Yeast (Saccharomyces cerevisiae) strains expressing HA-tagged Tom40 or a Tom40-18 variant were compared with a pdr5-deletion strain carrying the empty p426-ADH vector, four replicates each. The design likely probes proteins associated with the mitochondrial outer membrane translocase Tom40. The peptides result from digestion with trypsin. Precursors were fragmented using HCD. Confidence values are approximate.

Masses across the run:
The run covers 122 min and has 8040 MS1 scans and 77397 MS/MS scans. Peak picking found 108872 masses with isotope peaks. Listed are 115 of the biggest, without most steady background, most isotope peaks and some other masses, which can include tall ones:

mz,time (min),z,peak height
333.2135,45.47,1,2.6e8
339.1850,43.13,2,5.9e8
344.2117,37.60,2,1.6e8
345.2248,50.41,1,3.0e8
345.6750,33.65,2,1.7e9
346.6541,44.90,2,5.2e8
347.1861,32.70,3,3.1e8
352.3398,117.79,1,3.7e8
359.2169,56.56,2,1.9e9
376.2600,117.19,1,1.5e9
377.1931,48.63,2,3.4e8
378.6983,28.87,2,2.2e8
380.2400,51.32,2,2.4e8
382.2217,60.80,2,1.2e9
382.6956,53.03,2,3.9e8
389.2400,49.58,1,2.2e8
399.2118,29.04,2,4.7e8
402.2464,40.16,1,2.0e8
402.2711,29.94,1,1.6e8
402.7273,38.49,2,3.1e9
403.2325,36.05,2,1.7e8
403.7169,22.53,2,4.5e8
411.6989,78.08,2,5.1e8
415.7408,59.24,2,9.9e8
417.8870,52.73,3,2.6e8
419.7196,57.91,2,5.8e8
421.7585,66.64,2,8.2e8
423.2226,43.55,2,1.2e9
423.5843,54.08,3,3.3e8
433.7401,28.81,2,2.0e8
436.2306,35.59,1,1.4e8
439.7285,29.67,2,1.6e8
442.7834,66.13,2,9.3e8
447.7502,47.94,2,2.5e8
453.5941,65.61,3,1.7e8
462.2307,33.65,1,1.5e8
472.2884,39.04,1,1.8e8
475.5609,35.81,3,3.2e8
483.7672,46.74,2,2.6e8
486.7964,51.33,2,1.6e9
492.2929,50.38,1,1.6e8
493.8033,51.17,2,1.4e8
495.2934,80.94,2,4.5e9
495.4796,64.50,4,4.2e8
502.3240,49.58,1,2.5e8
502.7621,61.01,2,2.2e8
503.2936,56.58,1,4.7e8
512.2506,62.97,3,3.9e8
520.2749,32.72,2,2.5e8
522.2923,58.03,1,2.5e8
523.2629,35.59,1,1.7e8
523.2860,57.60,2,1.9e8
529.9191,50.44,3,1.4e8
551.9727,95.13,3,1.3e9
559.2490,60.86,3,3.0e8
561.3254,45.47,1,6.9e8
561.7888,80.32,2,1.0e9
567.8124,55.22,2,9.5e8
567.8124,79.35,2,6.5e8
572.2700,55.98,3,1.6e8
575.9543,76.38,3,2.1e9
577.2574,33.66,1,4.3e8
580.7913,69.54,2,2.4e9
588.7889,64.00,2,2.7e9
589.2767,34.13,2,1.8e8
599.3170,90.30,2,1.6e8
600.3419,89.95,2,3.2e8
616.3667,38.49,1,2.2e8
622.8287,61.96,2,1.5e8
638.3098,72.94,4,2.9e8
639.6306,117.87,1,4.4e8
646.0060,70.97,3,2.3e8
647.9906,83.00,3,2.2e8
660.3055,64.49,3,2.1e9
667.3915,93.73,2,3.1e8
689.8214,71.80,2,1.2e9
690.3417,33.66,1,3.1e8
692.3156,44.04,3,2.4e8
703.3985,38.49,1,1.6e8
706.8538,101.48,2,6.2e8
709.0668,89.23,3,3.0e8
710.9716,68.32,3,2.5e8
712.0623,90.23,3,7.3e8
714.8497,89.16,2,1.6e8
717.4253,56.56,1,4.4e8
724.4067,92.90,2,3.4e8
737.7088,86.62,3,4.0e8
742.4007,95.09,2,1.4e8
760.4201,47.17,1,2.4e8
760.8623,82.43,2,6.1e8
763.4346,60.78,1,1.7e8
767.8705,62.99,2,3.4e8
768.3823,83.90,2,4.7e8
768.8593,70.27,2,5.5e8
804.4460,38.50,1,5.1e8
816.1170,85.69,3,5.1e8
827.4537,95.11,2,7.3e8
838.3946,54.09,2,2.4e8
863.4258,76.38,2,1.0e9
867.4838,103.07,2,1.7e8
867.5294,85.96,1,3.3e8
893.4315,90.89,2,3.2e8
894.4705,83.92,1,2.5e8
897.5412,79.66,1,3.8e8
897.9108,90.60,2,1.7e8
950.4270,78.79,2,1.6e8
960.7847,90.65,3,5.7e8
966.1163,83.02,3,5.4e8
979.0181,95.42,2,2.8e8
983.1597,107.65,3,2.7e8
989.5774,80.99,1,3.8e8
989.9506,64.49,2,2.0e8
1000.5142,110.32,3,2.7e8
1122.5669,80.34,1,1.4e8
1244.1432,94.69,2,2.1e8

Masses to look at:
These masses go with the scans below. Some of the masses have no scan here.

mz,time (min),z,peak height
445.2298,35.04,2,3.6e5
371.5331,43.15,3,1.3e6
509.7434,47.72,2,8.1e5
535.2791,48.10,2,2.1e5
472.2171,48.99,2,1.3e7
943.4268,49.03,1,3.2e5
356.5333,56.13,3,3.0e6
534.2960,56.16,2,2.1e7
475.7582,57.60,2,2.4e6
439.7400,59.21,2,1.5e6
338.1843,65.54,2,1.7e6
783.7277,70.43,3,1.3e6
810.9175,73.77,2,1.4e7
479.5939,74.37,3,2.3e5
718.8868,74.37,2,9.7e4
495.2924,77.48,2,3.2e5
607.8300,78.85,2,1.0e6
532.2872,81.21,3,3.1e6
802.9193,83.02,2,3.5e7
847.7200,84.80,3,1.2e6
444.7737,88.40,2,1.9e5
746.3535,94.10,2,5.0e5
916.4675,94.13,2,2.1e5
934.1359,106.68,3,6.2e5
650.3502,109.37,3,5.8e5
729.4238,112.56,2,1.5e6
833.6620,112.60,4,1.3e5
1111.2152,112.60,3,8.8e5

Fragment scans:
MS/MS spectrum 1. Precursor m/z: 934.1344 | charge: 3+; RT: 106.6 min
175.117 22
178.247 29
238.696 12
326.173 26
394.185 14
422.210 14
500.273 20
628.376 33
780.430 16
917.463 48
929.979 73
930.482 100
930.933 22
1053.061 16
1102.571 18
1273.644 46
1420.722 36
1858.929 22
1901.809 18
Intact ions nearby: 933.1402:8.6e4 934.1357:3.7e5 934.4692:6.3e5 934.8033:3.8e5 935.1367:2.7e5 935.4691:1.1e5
Ranking:
- ASAGYM(ox)VFVPDILFGDAISSDKPIDR, good
Fragment annotation:
- 175.117: y1
- 500.273: y4
- 628.376: y5
- 917.463: y8
- 929.979: y17(2+)
- 930.482: y17(2+)+i
- 1053.061: y19(2+)
- 1102.571: y20(2+)
- 1273.644: y12
- 1420.722: y13
- 1858.929: y17

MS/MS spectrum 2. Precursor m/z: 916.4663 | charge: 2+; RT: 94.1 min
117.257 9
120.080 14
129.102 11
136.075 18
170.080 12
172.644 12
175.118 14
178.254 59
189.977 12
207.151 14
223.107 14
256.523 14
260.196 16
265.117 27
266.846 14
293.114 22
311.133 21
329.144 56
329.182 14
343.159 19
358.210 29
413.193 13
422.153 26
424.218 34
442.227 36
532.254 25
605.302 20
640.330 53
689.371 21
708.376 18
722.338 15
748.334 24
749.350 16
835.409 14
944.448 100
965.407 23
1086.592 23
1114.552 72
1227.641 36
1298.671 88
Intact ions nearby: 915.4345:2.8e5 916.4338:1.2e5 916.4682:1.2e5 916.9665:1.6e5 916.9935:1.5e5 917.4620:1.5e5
Ranking:
- [+42.0106]-ANTLYLGLPVSEC[+71.0371]PNK, tentative
Fragment annotation:
- 129.102: y1-H2O
- 136.075: Imm-Y
- 311.133: b3-H2O
- 329.144: b3
- 329.182: internal-NTL
- 358.210: y3
- 424.218: b4-H2O
- 442.227: b4
- 532.254: y4
- 605.302: b5
- 748.334: y6
- 944.448: y8
- 1114.552: y10
- 1227.641: y11

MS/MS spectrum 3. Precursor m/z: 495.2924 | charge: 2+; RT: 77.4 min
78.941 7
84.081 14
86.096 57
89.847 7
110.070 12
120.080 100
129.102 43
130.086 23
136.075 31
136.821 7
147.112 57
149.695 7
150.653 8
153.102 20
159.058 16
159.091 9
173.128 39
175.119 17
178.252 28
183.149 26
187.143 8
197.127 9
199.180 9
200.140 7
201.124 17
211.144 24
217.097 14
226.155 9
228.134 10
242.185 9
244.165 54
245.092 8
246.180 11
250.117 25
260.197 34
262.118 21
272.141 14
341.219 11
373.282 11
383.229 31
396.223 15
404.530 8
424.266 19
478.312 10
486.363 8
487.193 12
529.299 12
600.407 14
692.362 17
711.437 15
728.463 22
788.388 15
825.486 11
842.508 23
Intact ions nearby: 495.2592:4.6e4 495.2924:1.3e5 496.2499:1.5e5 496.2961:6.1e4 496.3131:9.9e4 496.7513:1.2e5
Ranking:
- FNQNLILK, firm
Fragment annotation:
- 84.081: Imm-K-NH3
- 86.096: Imm-L/I
- 120.080: Imm-F
- 129.102: y1-H2O
- 130.086: y1-NH3
- 147.112: y1
- 242.185: y2-H2O
- 245.092: b2-NH3
- 260.197: y2
- 262.118: b2
- 341.219: internal-NLI
- 373.282: y3
- 486.363: y4
- 487.193: b4-NH3
- 600.407: y5
- 711.437: y6-NH3
- 728.463: y6
- 825.486: y7-NH3
- 842.508: y7

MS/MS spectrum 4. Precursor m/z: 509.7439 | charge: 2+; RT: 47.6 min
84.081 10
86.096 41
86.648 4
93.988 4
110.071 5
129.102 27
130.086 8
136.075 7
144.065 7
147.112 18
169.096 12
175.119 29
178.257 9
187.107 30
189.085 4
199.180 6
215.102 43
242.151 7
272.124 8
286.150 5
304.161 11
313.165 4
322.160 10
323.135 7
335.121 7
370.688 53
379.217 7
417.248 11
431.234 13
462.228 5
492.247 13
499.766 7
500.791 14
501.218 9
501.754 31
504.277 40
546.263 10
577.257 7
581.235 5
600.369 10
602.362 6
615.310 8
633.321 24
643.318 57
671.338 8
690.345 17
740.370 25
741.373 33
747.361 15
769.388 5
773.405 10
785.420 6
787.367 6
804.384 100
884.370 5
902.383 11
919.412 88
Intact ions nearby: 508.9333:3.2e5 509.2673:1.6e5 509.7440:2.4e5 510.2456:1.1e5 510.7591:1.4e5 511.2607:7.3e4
Ranking:
- VN(deam)GNESLER, firm
Fragment annotation:
- 86.096: Imm-L/I
- 175.119: y1
- 187.107: a2
- 215.102: b2
- 272.124: b3
- 286.150: y2-H2O
- 304.161: y2
- 417.248: y3
- 504.277: y4
- 615.310: y5-H2O
- 633.321: y5
- 747.361: y6
- 804.384: y7
- 902.383: y8-NH3
- 919.412: y8

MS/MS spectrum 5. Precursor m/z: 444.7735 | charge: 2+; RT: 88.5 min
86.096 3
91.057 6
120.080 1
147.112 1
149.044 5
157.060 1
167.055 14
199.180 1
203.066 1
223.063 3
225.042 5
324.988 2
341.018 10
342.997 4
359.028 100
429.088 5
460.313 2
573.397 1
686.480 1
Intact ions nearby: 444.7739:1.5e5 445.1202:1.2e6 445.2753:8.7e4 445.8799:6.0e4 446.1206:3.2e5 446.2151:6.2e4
Ranking:
- SDLISIIK, good
Fragment annotation:
- 86.096: Imm-L/I
- 147.112: y1
- 203.066: b2
- 460.313: y4
- 573.397: y5
- 686.480: y6

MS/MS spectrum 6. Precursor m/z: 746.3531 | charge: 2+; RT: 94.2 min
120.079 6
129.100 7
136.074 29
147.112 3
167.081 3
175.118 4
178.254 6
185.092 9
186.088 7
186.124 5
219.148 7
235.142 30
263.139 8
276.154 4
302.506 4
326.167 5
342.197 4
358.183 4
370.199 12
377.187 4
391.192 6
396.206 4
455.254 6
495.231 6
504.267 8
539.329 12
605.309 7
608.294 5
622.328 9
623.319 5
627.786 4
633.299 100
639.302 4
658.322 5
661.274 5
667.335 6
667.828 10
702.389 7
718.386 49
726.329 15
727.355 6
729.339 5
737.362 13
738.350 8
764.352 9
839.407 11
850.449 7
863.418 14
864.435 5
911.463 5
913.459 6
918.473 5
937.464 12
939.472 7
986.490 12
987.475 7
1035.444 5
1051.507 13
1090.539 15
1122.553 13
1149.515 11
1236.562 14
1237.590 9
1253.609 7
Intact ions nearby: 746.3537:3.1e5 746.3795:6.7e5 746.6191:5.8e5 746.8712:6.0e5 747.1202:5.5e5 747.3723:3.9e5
Ranking:
- SAPSYFISFTDEK, firm
Fragment annotation:
- 120.079: Imm-F
- 129.100: y1-H2O
- 136.074: Imm-Y
- 147.112: y1
- 276.154: y2
- 639.302: y5
- 658.322: y11-H2O(2+)
- 726.329: y6
- 737.362: precursor-H2O(2+)
- 839.407: y7
- 986.490: y8
- 1236.562: y10

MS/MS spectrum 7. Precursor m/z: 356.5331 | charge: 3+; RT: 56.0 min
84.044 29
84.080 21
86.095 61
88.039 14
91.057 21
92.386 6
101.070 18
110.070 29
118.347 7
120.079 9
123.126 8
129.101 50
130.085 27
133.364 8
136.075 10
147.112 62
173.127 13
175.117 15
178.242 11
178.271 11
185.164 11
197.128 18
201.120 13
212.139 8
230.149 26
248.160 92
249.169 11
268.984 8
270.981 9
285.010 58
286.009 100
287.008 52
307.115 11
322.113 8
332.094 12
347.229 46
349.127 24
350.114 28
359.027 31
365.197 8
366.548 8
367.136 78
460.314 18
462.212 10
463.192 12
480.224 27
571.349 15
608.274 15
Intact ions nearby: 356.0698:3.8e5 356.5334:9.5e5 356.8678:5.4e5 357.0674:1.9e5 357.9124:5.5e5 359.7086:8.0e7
Ranking:
- DNHIQIVTK, firm
Fragment annotation:
- 84.044: Imm-Q-NH3
- 84.080: Imm-K-NH3
- 86.095: Imm-L/I
- 88.039: a1
- 101.070: Imm-Q
- 110.070: Imm-H
- 129.101: y1-H2O
- 130.085: y1-NH3
- 147.112: y1
- 230.149: y2-H2O
- 248.160: y2
- 347.229: y3
- 349.127: b3-H2O
- 350.114: b3-NH3
- 367.136: b3
- 460.314: y4
- 462.212: b4-H2O
- 463.192: b4-NH3
- 480.224: b4
- 571.349: y5-NH3
- 608.274: b5

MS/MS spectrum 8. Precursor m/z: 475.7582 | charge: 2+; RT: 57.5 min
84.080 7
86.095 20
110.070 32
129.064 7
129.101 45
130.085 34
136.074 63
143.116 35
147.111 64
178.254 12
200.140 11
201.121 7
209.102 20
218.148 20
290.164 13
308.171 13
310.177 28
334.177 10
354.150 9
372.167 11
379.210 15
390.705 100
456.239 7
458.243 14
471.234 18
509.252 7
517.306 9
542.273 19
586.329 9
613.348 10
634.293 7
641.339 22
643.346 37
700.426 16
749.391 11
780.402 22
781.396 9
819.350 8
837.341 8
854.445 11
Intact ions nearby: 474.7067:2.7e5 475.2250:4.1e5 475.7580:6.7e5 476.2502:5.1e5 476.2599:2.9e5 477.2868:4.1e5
Ranking:
- GIHAYVYK, firm
Fragment annotation:
- 84.080: Imm-K-NH3
- 86.095: Imm-L/I
- 110.070: Imm-H
- 129.101: y1-H2O
- 130.085: y1-NH3
- 136.074: Imm-Y
- 143.116: a2
- 147.111: y1
- 209.102: internal-HA
- 290.164: b3-H2O
- 308.171: b3
- 310.177: y2
- 334.177: internal-AYV
- 372.167: internal-HAY
- 379.210: b4
- 390.705: y6(2+)
- 471.234: internal-HAYV
- 542.273: b5
- 613.348: a6
- 641.339: b6
- 643.346: y5
- 780.402: y6

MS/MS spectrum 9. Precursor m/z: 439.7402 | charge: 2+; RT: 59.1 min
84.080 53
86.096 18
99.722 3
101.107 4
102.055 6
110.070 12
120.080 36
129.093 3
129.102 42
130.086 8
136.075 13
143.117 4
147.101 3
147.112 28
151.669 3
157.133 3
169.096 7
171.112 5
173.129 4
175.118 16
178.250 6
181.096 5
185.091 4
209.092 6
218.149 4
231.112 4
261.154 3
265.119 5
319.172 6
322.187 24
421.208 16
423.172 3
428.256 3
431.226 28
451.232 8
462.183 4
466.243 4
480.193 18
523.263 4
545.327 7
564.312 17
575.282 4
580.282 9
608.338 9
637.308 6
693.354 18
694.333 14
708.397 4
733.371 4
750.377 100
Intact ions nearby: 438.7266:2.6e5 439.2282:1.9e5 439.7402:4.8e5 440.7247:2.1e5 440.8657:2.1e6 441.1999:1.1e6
Ranking:
- KGELEFR, firm
Fragment annotation:
- 84.080: Imm-K-NH3
- 86.096: Imm-L/I
- 101.107: a1
- 102.055: Imm-E
- 120.080: Imm-F
- 169.096: b2-NH3
- 175.118: y1
- 322.187: y2
- 428.256: b4
- 431.226: precursor-NH3(2+)
- 451.232: y3
- 564.312: y4
- 693.354: y5
- 750.377: y6

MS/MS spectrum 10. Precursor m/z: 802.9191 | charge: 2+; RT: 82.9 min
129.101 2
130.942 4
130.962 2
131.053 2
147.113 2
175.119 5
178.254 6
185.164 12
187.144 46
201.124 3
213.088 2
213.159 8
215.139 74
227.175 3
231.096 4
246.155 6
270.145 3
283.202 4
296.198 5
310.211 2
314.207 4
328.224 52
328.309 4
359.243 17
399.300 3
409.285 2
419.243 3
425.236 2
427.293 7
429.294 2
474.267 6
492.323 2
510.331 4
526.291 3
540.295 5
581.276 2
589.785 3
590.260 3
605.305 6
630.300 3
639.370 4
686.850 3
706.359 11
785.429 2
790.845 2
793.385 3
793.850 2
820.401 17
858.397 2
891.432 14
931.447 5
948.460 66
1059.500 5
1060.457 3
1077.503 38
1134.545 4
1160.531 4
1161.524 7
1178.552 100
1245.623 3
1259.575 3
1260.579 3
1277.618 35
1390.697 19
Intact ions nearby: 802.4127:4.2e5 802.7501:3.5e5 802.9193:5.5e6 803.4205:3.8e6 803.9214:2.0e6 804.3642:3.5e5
Ranking:
- TILVTEGANTMDIAR, firm
Fragment annotation:
- 175.119: y1
- 185.164: internal-LV-CO
- 187.144: a2
- 201.124: internal-VT
- 213.088: internal-TE-H2O
- 213.159: internal-LV
- 215.139: b2
- 227.175: internal-IL
- 231.096: internal-TE
- 246.155: y2
- 296.198: internal-LVT-H2O
- 310.211: b3-H2O
- 314.207: internal-LVT
- 328.224: b3
- 359.243: y3
- 399.300: a4
- 409.285: b4-H2O
- 427.293: b4
- 474.267: y4
- 510.331: b5-H2O
- 589.785: y11(2+)
- 605.305: y5
- 630.300: y12-H2O(2+)
- 639.370: b6-H2O
- 686.850: y13-H2O(2+)
- 706.359: y6
- 785.429: b8
- 820.401: y7
- 891.432: y8
- 931.447: y9-NH3
- 948.460: y9
- 1059.500: y10-H2O
- 1060.457: y10-NH3
- 1077.503: y10
- 1160.531: y11-H2O
- 1161.524: y11-NH3
- 1178.552: y11
- 1260.579: y12-NH3
- 1277.618: y12
- 1390.697: y13

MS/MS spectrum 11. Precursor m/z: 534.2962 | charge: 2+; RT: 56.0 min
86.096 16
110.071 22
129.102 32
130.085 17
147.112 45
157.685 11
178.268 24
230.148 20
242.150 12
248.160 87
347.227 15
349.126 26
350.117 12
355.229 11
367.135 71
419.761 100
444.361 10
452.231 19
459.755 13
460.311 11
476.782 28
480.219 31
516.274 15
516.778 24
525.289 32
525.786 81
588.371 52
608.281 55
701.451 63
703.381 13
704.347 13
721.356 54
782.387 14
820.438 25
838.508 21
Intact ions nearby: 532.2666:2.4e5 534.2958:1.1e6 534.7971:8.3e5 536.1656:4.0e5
The same neutral mass as scan 7, at another charge and at about the same time. The peaks in common include that scan's b3, b4, b5, y1, y2, y3 and y4.
Ranking:
- DNHIQIVTK, firm
Fragment annotation:
- 86.096: Imm-L/I
- 110.071: Imm-H
- 129.102: y1-H2O
- 130.085: y1-NH3
- 147.112: y1
- 230.148: y2-H2O
- 242.150: internal-IQ
- 248.160: y2
- 347.227: y3
- 349.126: b3-H2O
- 367.135: b3
- 419.761: y7(2+)
- 452.231: b8-H2O(2+)
- 460.311: y4
- 476.782: y8(2+)
- 480.219: b4
- 525.289: precursor-H2O(2+)
- 525.786: precursor-NH3(2+)
- 588.371: y5
- 608.281: b5
- 701.451: y6
- 704.347: b6-NH3
- 721.356: b6
- 820.438: b7
- 838.508: y7

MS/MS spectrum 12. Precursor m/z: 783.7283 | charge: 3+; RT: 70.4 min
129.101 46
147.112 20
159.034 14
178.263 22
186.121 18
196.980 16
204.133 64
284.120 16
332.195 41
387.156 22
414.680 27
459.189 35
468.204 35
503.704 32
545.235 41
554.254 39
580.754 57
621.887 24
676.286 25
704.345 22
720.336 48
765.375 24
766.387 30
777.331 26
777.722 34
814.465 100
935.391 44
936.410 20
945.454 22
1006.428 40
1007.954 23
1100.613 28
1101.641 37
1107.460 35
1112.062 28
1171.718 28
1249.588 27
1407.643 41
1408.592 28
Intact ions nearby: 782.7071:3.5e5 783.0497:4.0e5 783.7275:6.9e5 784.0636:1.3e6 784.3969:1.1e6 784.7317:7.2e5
Ranking:
- RDDSMATSAATAASAKPDALTIGK, good
Fragment annotation:
- 129.101: y1-H2O
- 147.112: y1
- 204.133: y2
- 387.156: b3
- 459.189: b9-H2O(2+)
- 468.204: b9(2+)
- 545.235: b11-H2O(2+)
- 580.754: b12-H2O(2+)
- 777.331: b7
- 777.722: precursor-H2O(3+)
- 814.465: y8
- 935.391: b9
- 1006.428: b10
- 1100.613: y11
- 1107.460: b11
- 1407.643: b15

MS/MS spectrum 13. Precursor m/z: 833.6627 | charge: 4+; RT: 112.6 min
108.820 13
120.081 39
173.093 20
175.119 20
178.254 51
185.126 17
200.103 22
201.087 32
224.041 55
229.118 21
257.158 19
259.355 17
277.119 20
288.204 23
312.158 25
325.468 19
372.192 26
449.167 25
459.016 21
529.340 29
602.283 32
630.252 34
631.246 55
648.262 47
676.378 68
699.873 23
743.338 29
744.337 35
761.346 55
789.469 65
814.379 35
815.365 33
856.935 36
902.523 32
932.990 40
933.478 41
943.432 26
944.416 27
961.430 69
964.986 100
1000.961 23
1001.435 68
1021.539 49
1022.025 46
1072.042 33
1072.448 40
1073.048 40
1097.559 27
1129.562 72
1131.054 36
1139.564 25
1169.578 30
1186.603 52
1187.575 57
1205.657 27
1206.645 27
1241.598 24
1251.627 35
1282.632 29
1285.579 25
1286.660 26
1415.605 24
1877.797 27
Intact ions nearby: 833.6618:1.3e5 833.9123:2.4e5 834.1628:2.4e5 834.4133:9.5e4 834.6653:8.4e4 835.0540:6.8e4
Ranking:
- QAFDDAIAELDTLSEESYKDSTLIM(ox)QLLR, firm
Fragment annotation:
- 120.081: Imm-F
- 173.093: internal-AE-CO
- 175.119: y1
- 200.103: b2
- 201.087: internal-AE
- 229.118: internal-LD
- 288.204: y2
- 449.167: internal-AFDD
- 529.340: y4
- 630.252: b6-H2O
- 631.246: b6-NH3
- 648.262: b6
- 676.378: y5
- 743.338: b7-H2O
- 761.346: b7
- 789.469: y6
- 814.379: b8-H2O
- 815.365: b8-NH3
- 856.935: y14(2+)
- 932.990: y16-CH4SO(2+)
- 943.432: b9-H2O
- 944.416: b9-NH3
- 961.430: b9
- 964.986: y16(2+)
- 1021.539: y17(2+)
- 1072.042: y18(2+)
- 1097.559: y19-CH4SO(2+)
- 1129.562: y19(2+)
- 1205.657: y10
- 1241.598: y21-H2O(2+)

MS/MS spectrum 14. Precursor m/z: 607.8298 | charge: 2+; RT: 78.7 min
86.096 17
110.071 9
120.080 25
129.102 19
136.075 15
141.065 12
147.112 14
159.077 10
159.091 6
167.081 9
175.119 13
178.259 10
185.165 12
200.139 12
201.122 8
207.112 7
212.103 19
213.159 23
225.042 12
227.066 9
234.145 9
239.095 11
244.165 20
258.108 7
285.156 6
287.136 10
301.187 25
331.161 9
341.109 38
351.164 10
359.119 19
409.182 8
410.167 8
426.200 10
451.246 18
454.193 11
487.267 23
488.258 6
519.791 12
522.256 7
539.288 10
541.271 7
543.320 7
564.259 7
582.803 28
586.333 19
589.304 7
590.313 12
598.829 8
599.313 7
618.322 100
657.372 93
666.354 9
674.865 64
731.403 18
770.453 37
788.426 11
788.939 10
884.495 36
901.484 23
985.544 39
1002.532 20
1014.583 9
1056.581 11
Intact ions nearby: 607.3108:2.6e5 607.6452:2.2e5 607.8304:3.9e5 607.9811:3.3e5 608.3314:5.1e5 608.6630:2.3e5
Ranking:
- GTATNIAVWGPK, firm
Fragment annotation:
- 86.096: Imm-L/I
- 129.102: y1-H2O
- 141.065: b2-H2O
- 147.112: y1
- 159.077: b2
- 159.091: Imm-W
- 212.103: b3-H2O
- 244.165: y2
- 287.136: internal-ATN
- 301.187: y3
- 331.161: b4
- 487.267: y4
- 519.791: y10-H2O(2+)
- 586.333: y5
- 598.829: precursor-H2O(2+)
- 599.313: precursor-NH3(2+)
- 657.372: y6
- 770.453: y7
- 884.495: y8
- 985.544: y9
- 1056.581: y10

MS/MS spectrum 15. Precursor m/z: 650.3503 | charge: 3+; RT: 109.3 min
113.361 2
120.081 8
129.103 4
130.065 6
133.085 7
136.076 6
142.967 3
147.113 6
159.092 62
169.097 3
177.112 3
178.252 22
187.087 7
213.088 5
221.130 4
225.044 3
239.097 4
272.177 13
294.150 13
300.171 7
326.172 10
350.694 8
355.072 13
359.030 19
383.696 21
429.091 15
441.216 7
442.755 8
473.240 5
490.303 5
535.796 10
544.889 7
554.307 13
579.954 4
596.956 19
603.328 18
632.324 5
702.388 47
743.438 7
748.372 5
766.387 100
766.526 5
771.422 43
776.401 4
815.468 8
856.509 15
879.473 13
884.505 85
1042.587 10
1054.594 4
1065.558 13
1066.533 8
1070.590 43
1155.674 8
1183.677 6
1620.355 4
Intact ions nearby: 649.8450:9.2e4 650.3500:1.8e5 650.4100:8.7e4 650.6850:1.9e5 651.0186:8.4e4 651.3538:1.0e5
Ranking:
- ARDLFPALWIPDLFM(ox)K, firm
Fragment annotation:
- 120.081: Imm-F
- 129.103: y1-H2O
- 147.113: y1
- 159.092: Imm-W
- 169.097: internal-PA
- 213.088: internal-PD
- 272.177: internal-LW-CO
- 294.150: y2
- 300.171: internal-LW
- 326.172: internal-IPD
- 350.694: b6(2+)
- 383.696: y6(2+)
- 441.216: y3
- 442.755: b8(2+)
- 473.240: internal-DLFP
- 490.303: y4-CH4SO
- 535.796: b9(2+)
- 554.307: y4
- 603.328: b5
- 702.388: y6-CH4SO
- 748.372: y6-H2O
- 766.387: y6
- 771.422: b7
- 815.468: y7-CH4SO
- 856.509: a8
- 879.473: y7
- 884.505: b8
- 1042.587: a9
- 1065.558: y8
- 1070.590: b9
- 1155.674: a10
- 1183.677: b10

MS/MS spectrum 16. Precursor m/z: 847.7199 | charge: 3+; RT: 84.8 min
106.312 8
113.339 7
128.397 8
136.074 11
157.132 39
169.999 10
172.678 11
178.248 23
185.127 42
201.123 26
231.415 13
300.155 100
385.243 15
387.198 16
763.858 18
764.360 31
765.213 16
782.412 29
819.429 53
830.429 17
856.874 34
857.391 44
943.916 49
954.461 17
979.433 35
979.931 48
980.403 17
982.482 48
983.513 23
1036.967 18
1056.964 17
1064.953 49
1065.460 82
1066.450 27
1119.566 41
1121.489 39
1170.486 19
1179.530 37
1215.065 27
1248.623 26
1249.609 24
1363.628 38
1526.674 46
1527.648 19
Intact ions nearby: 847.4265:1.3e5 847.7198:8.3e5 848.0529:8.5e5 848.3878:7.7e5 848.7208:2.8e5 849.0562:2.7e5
Ranking:
- IADLGNAC[+71.0371]WYDEHYTNSIQTR, good
Fragment annotation:
- 136.074: Imm-Y
- 157.132: a2
- 185.127: b2
- 201.123: internal-SI
- 300.155: b3
- 387.198: y3-NH3
- 763.858: y12(2+)
- 764.360: y12(2+)+i
- 819.429: y7
- 856.874: y13(2+)
- 943.916: y14(2+)
- 979.433: y15(2+)
- 979.931: y15(2+)+i
- 982.482: y8
- 1064.953: y17(2+)
- 1065.460: y17(2+)+i
- 1119.566: y9
- 1121.489: y18(2+)
- 1170.486: y19-NH3(2+)
- 1363.628: y11
- 1526.674: y12

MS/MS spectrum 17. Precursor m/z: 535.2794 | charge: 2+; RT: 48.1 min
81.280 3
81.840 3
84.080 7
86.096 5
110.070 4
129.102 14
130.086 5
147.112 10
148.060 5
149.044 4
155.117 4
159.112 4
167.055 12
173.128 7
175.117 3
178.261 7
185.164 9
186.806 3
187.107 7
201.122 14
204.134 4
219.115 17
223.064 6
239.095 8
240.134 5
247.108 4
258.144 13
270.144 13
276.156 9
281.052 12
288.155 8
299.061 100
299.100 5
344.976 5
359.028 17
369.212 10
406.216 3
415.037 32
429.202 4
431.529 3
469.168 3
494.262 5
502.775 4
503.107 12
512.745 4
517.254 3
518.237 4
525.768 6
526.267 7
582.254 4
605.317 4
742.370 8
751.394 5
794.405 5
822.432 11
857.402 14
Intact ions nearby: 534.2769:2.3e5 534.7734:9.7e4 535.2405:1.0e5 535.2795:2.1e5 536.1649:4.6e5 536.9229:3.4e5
Ranking:
- VIDHTLDEK, good
Fragment annotation:
- 84.080: Imm-K-NH3
- 86.096: Imm-L/I
- 110.070: Imm-H
- 129.102: y1-H2O
- 130.086: y1-NH3
- 147.112: y1
- 185.164: a2
- 258.144: y2-H2O
- 276.156: y2
- 429.202: y7(2+)
- 526.267: precursor-H2O(2+)
- 605.317: y5
- 742.370: y6
- 794.405: b7
- 857.402: y7

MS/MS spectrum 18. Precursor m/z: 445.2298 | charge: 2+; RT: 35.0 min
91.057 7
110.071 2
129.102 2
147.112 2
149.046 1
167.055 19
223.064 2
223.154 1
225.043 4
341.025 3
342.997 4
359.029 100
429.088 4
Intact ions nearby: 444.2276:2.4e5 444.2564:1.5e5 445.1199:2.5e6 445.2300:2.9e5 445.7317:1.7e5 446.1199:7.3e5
Ranking:
- HLNTYNK, tentative
Fragment annotation:
- 110.071: Imm-H
- 129.102: y1-H2O
- 147.112: y1
- 223.154: a2

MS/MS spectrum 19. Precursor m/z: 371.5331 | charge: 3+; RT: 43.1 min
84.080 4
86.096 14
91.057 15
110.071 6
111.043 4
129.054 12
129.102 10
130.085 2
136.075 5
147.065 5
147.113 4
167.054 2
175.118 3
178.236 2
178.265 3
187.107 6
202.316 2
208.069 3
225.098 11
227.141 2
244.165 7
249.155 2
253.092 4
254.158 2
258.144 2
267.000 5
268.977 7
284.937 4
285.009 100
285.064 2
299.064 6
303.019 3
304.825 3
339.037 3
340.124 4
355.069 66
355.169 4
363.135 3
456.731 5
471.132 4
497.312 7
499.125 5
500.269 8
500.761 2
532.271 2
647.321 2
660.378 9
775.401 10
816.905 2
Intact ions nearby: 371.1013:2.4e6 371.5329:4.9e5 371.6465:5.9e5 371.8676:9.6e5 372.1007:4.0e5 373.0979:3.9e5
Ranking:
- ISHDYPRPK, firm
Fragment annotation:
- 84.080: Imm-K-NH3
- 86.096: Imm-L/I
- 110.071: Imm-H
- 129.102: y1-H2O
- 130.085: y1-NH3
- 136.075: Imm-Y
- 147.113: y1
- 227.141: y2-NH3
- 244.165: y2
- 304.825: y7(3+)
- 456.731: y7(2+)
- 497.312: y4
- 660.378: y5
- 775.401: y6

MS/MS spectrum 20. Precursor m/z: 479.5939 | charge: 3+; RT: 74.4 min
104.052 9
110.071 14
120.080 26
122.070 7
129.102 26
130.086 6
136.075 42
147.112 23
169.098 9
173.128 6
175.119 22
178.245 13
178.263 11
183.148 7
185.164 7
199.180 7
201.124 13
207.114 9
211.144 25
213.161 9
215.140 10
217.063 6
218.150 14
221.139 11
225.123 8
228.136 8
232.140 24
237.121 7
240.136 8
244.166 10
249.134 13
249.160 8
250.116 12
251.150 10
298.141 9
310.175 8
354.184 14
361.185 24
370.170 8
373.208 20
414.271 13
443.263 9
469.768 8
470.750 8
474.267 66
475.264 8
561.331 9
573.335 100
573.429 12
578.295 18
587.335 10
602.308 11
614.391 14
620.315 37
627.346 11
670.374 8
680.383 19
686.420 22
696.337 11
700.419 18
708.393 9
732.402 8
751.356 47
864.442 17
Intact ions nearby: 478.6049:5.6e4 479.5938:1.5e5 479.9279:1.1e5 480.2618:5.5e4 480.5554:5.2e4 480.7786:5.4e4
Ranking:
- LHPGSQMIVLEGR, firm
Fragment annotation:
- 104.052: Imm-M
- 110.071: Imm-H
- 175.119: y1
- 232.140: y2
- 251.150: b2
- 361.185: y3
- 370.170: internal-PGSQ
- 474.267: y4
- 573.335: y5
- 602.308: b6-H2O
- 620.315: b6
- 686.420: y6
- 751.356: b7
- 864.442: b8

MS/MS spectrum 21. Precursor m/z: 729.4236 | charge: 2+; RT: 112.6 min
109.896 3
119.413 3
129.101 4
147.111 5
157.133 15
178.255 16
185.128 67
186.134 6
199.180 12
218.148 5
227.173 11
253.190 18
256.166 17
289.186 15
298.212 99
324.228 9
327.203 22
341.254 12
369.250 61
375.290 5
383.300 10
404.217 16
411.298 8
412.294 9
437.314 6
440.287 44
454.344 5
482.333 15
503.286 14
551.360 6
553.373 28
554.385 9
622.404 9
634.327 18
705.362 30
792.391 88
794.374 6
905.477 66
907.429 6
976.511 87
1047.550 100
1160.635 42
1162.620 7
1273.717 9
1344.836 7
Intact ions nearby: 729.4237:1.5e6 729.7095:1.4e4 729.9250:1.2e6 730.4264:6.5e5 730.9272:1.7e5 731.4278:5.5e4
Ranking:
- IAILAAISAMVDAAK, firm
Fragment annotation:
- 129.101: y1-H2O
- 147.111: y1
- 157.133: a2
- 185.128: b2
- 199.180: internal-IL-CO
- 218.148: y2
- 227.173: internal-IL
- 256.166: internal-LAA
- 289.186: y3
- 298.212: b3
- 369.250: internal-AILA
- 383.300: a4
- 404.217: y4
- 411.298: b4
- 482.333: b5
- 503.286: y5
- 553.373: b6
- 634.327: y6
- 705.362: y7
- 792.391: y8
- 905.477: y9
- 976.511: y10
- 1047.550: y11
- 1160.635: y12
- 1273.717: y13

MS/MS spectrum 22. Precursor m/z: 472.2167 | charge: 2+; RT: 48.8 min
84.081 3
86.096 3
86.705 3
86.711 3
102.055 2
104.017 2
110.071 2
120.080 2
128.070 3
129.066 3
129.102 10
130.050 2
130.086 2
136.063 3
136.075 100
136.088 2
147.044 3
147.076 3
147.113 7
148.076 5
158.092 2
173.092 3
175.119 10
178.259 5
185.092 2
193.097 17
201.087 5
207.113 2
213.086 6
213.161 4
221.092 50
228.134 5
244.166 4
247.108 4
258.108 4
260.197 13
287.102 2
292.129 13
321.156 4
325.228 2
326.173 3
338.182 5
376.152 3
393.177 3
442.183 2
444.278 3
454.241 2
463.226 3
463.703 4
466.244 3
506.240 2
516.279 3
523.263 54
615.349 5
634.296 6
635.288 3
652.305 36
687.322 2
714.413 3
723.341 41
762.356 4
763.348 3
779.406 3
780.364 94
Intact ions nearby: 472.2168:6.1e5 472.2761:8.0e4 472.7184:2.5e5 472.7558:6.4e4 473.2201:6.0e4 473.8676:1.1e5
Ranking:
- YGAEGQYR, firm
Fragment annotation:
- 102.055: Imm-E
- 129.066: internal-GA
- 136.075: Imm-Y
- 158.092: y1-NH3
- 173.092: internal-AE-CO
- 175.119: y1
- 193.097: a2
- 201.087: internal-AE
- 221.092: b2
- 258.108: internal-GAE
- 292.129: b3
- 321.156: y2-NH3
- 338.182: y2
- 463.703: precursor-NH3(2+)
- 466.244: y3
- 506.240: y4-NH3
- 523.263: y4
- 634.296: y5-H2O
- 652.305: y5
- 723.341: y6
- 762.356: y7-H2O
- 780.364: y7

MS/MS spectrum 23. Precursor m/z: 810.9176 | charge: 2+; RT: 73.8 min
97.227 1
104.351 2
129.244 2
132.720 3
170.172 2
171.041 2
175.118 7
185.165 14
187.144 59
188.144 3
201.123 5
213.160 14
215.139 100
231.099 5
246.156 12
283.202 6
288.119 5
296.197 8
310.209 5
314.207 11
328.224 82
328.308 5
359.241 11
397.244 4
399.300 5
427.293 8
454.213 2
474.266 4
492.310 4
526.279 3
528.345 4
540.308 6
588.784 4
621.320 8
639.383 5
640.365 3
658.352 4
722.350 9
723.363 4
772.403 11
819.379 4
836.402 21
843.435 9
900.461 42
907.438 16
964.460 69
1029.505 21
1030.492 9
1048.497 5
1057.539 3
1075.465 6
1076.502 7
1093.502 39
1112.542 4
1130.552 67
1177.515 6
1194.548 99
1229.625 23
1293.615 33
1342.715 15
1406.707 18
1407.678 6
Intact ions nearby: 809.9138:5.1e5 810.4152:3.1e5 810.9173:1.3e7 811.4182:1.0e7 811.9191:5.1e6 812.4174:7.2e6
Against scan 10, the neutral mass is about 16.00 Da heavier. Recurring here: that scan's b2, b3, b4, y1, y2, y3 and y4. Shifted by that mass: scan 10's y6 to 722.350, y7 to 836.402, y8 to 907.438, y9 to 964.460, y10 to 1093.502.
Ranking:
- TILVTEGANTM(ox)DIAR, firm
Fragment annotation:
- 175.118: y1
- 185.165: internal-LV-CO
- 187.144: a2
- 201.123: internal-VT
- 213.160: internal-LV
- 215.139: b2
- 231.099: internal-TE
- 246.156: y2
- 288.119: internal-TEG
- 296.197: internal-LVT-H2O
- 310.209: b3-H2O
- 314.207: internal-LVT
- 328.224: b3
- 359.241: y3
- 399.300: a4
- 427.293: b4
- 454.213: y8(2+)
- 474.266: y4
- 528.345: b5
- 639.383: b6-H2O
- 658.352: y6-CH4SO
- 722.350: y6
- 772.403: y7-CH4SO
- 819.379: y7-NH3
- 836.402: y7
- 843.435: y8-CH4SO
- 900.461: y9-CH4SO
- 907.438: y8
- 964.460: y9
- 1029.505: y10-CH4SO
- 1075.465: y10-H2O
- 1093.502: y10
- 1130.552: b11-NH3
- 1177.515: y11-NH3
- 1194.548: y11
- 1293.615: y12
- 1406.707: y13

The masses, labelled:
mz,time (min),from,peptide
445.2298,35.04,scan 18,HLNTYNK (uncertain)
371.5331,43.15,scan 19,ISHDYPRPK
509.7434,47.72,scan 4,VN(deam)GNESLER
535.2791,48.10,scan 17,VIDHTLDEK
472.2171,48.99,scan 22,YGAEGQYR
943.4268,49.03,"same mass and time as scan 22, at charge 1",YGAEGQYR
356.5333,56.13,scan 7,DNHIQIVTK
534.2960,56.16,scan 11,DNHIQIVTK
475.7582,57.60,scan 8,GIHAYVYK
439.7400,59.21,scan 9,KGELEFR
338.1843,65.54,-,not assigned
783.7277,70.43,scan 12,RDDSMATSAATAASAKPDALTIGK
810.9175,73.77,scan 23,TILVTEGANTM(ox)DIAR
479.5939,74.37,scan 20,LHPGSQMIVLEGR
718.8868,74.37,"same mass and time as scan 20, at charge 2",LHPGSQMIVLEGR
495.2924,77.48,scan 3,FNQNLILK
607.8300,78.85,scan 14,GTATNIAVWGPK
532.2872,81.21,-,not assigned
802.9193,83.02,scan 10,TILVTEGANTMDIAR
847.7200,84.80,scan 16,IADLGNAC[+71.0371]WYDEHYTNSIQTR
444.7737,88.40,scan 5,SDLISIIK
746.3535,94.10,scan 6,SAPSYFISFTDEK
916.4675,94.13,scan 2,[+42.0106]-ANTLYLGLPVSEC[+71.0371]PNK (only a guess)
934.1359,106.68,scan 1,ASAGYM(ox)VFVPDILFGDAISSDKPIDR
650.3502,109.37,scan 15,ARDLFPALWIPDLFM(ox)K
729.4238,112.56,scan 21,IAILAAISAMVDAAK
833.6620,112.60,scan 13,QAFDDAIAELDTLSEESYKDSTLIM(ox)QLLR
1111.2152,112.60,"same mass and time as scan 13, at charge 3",QAFDDAIAELDTLSEESYKDSTLIM(ox)QLLR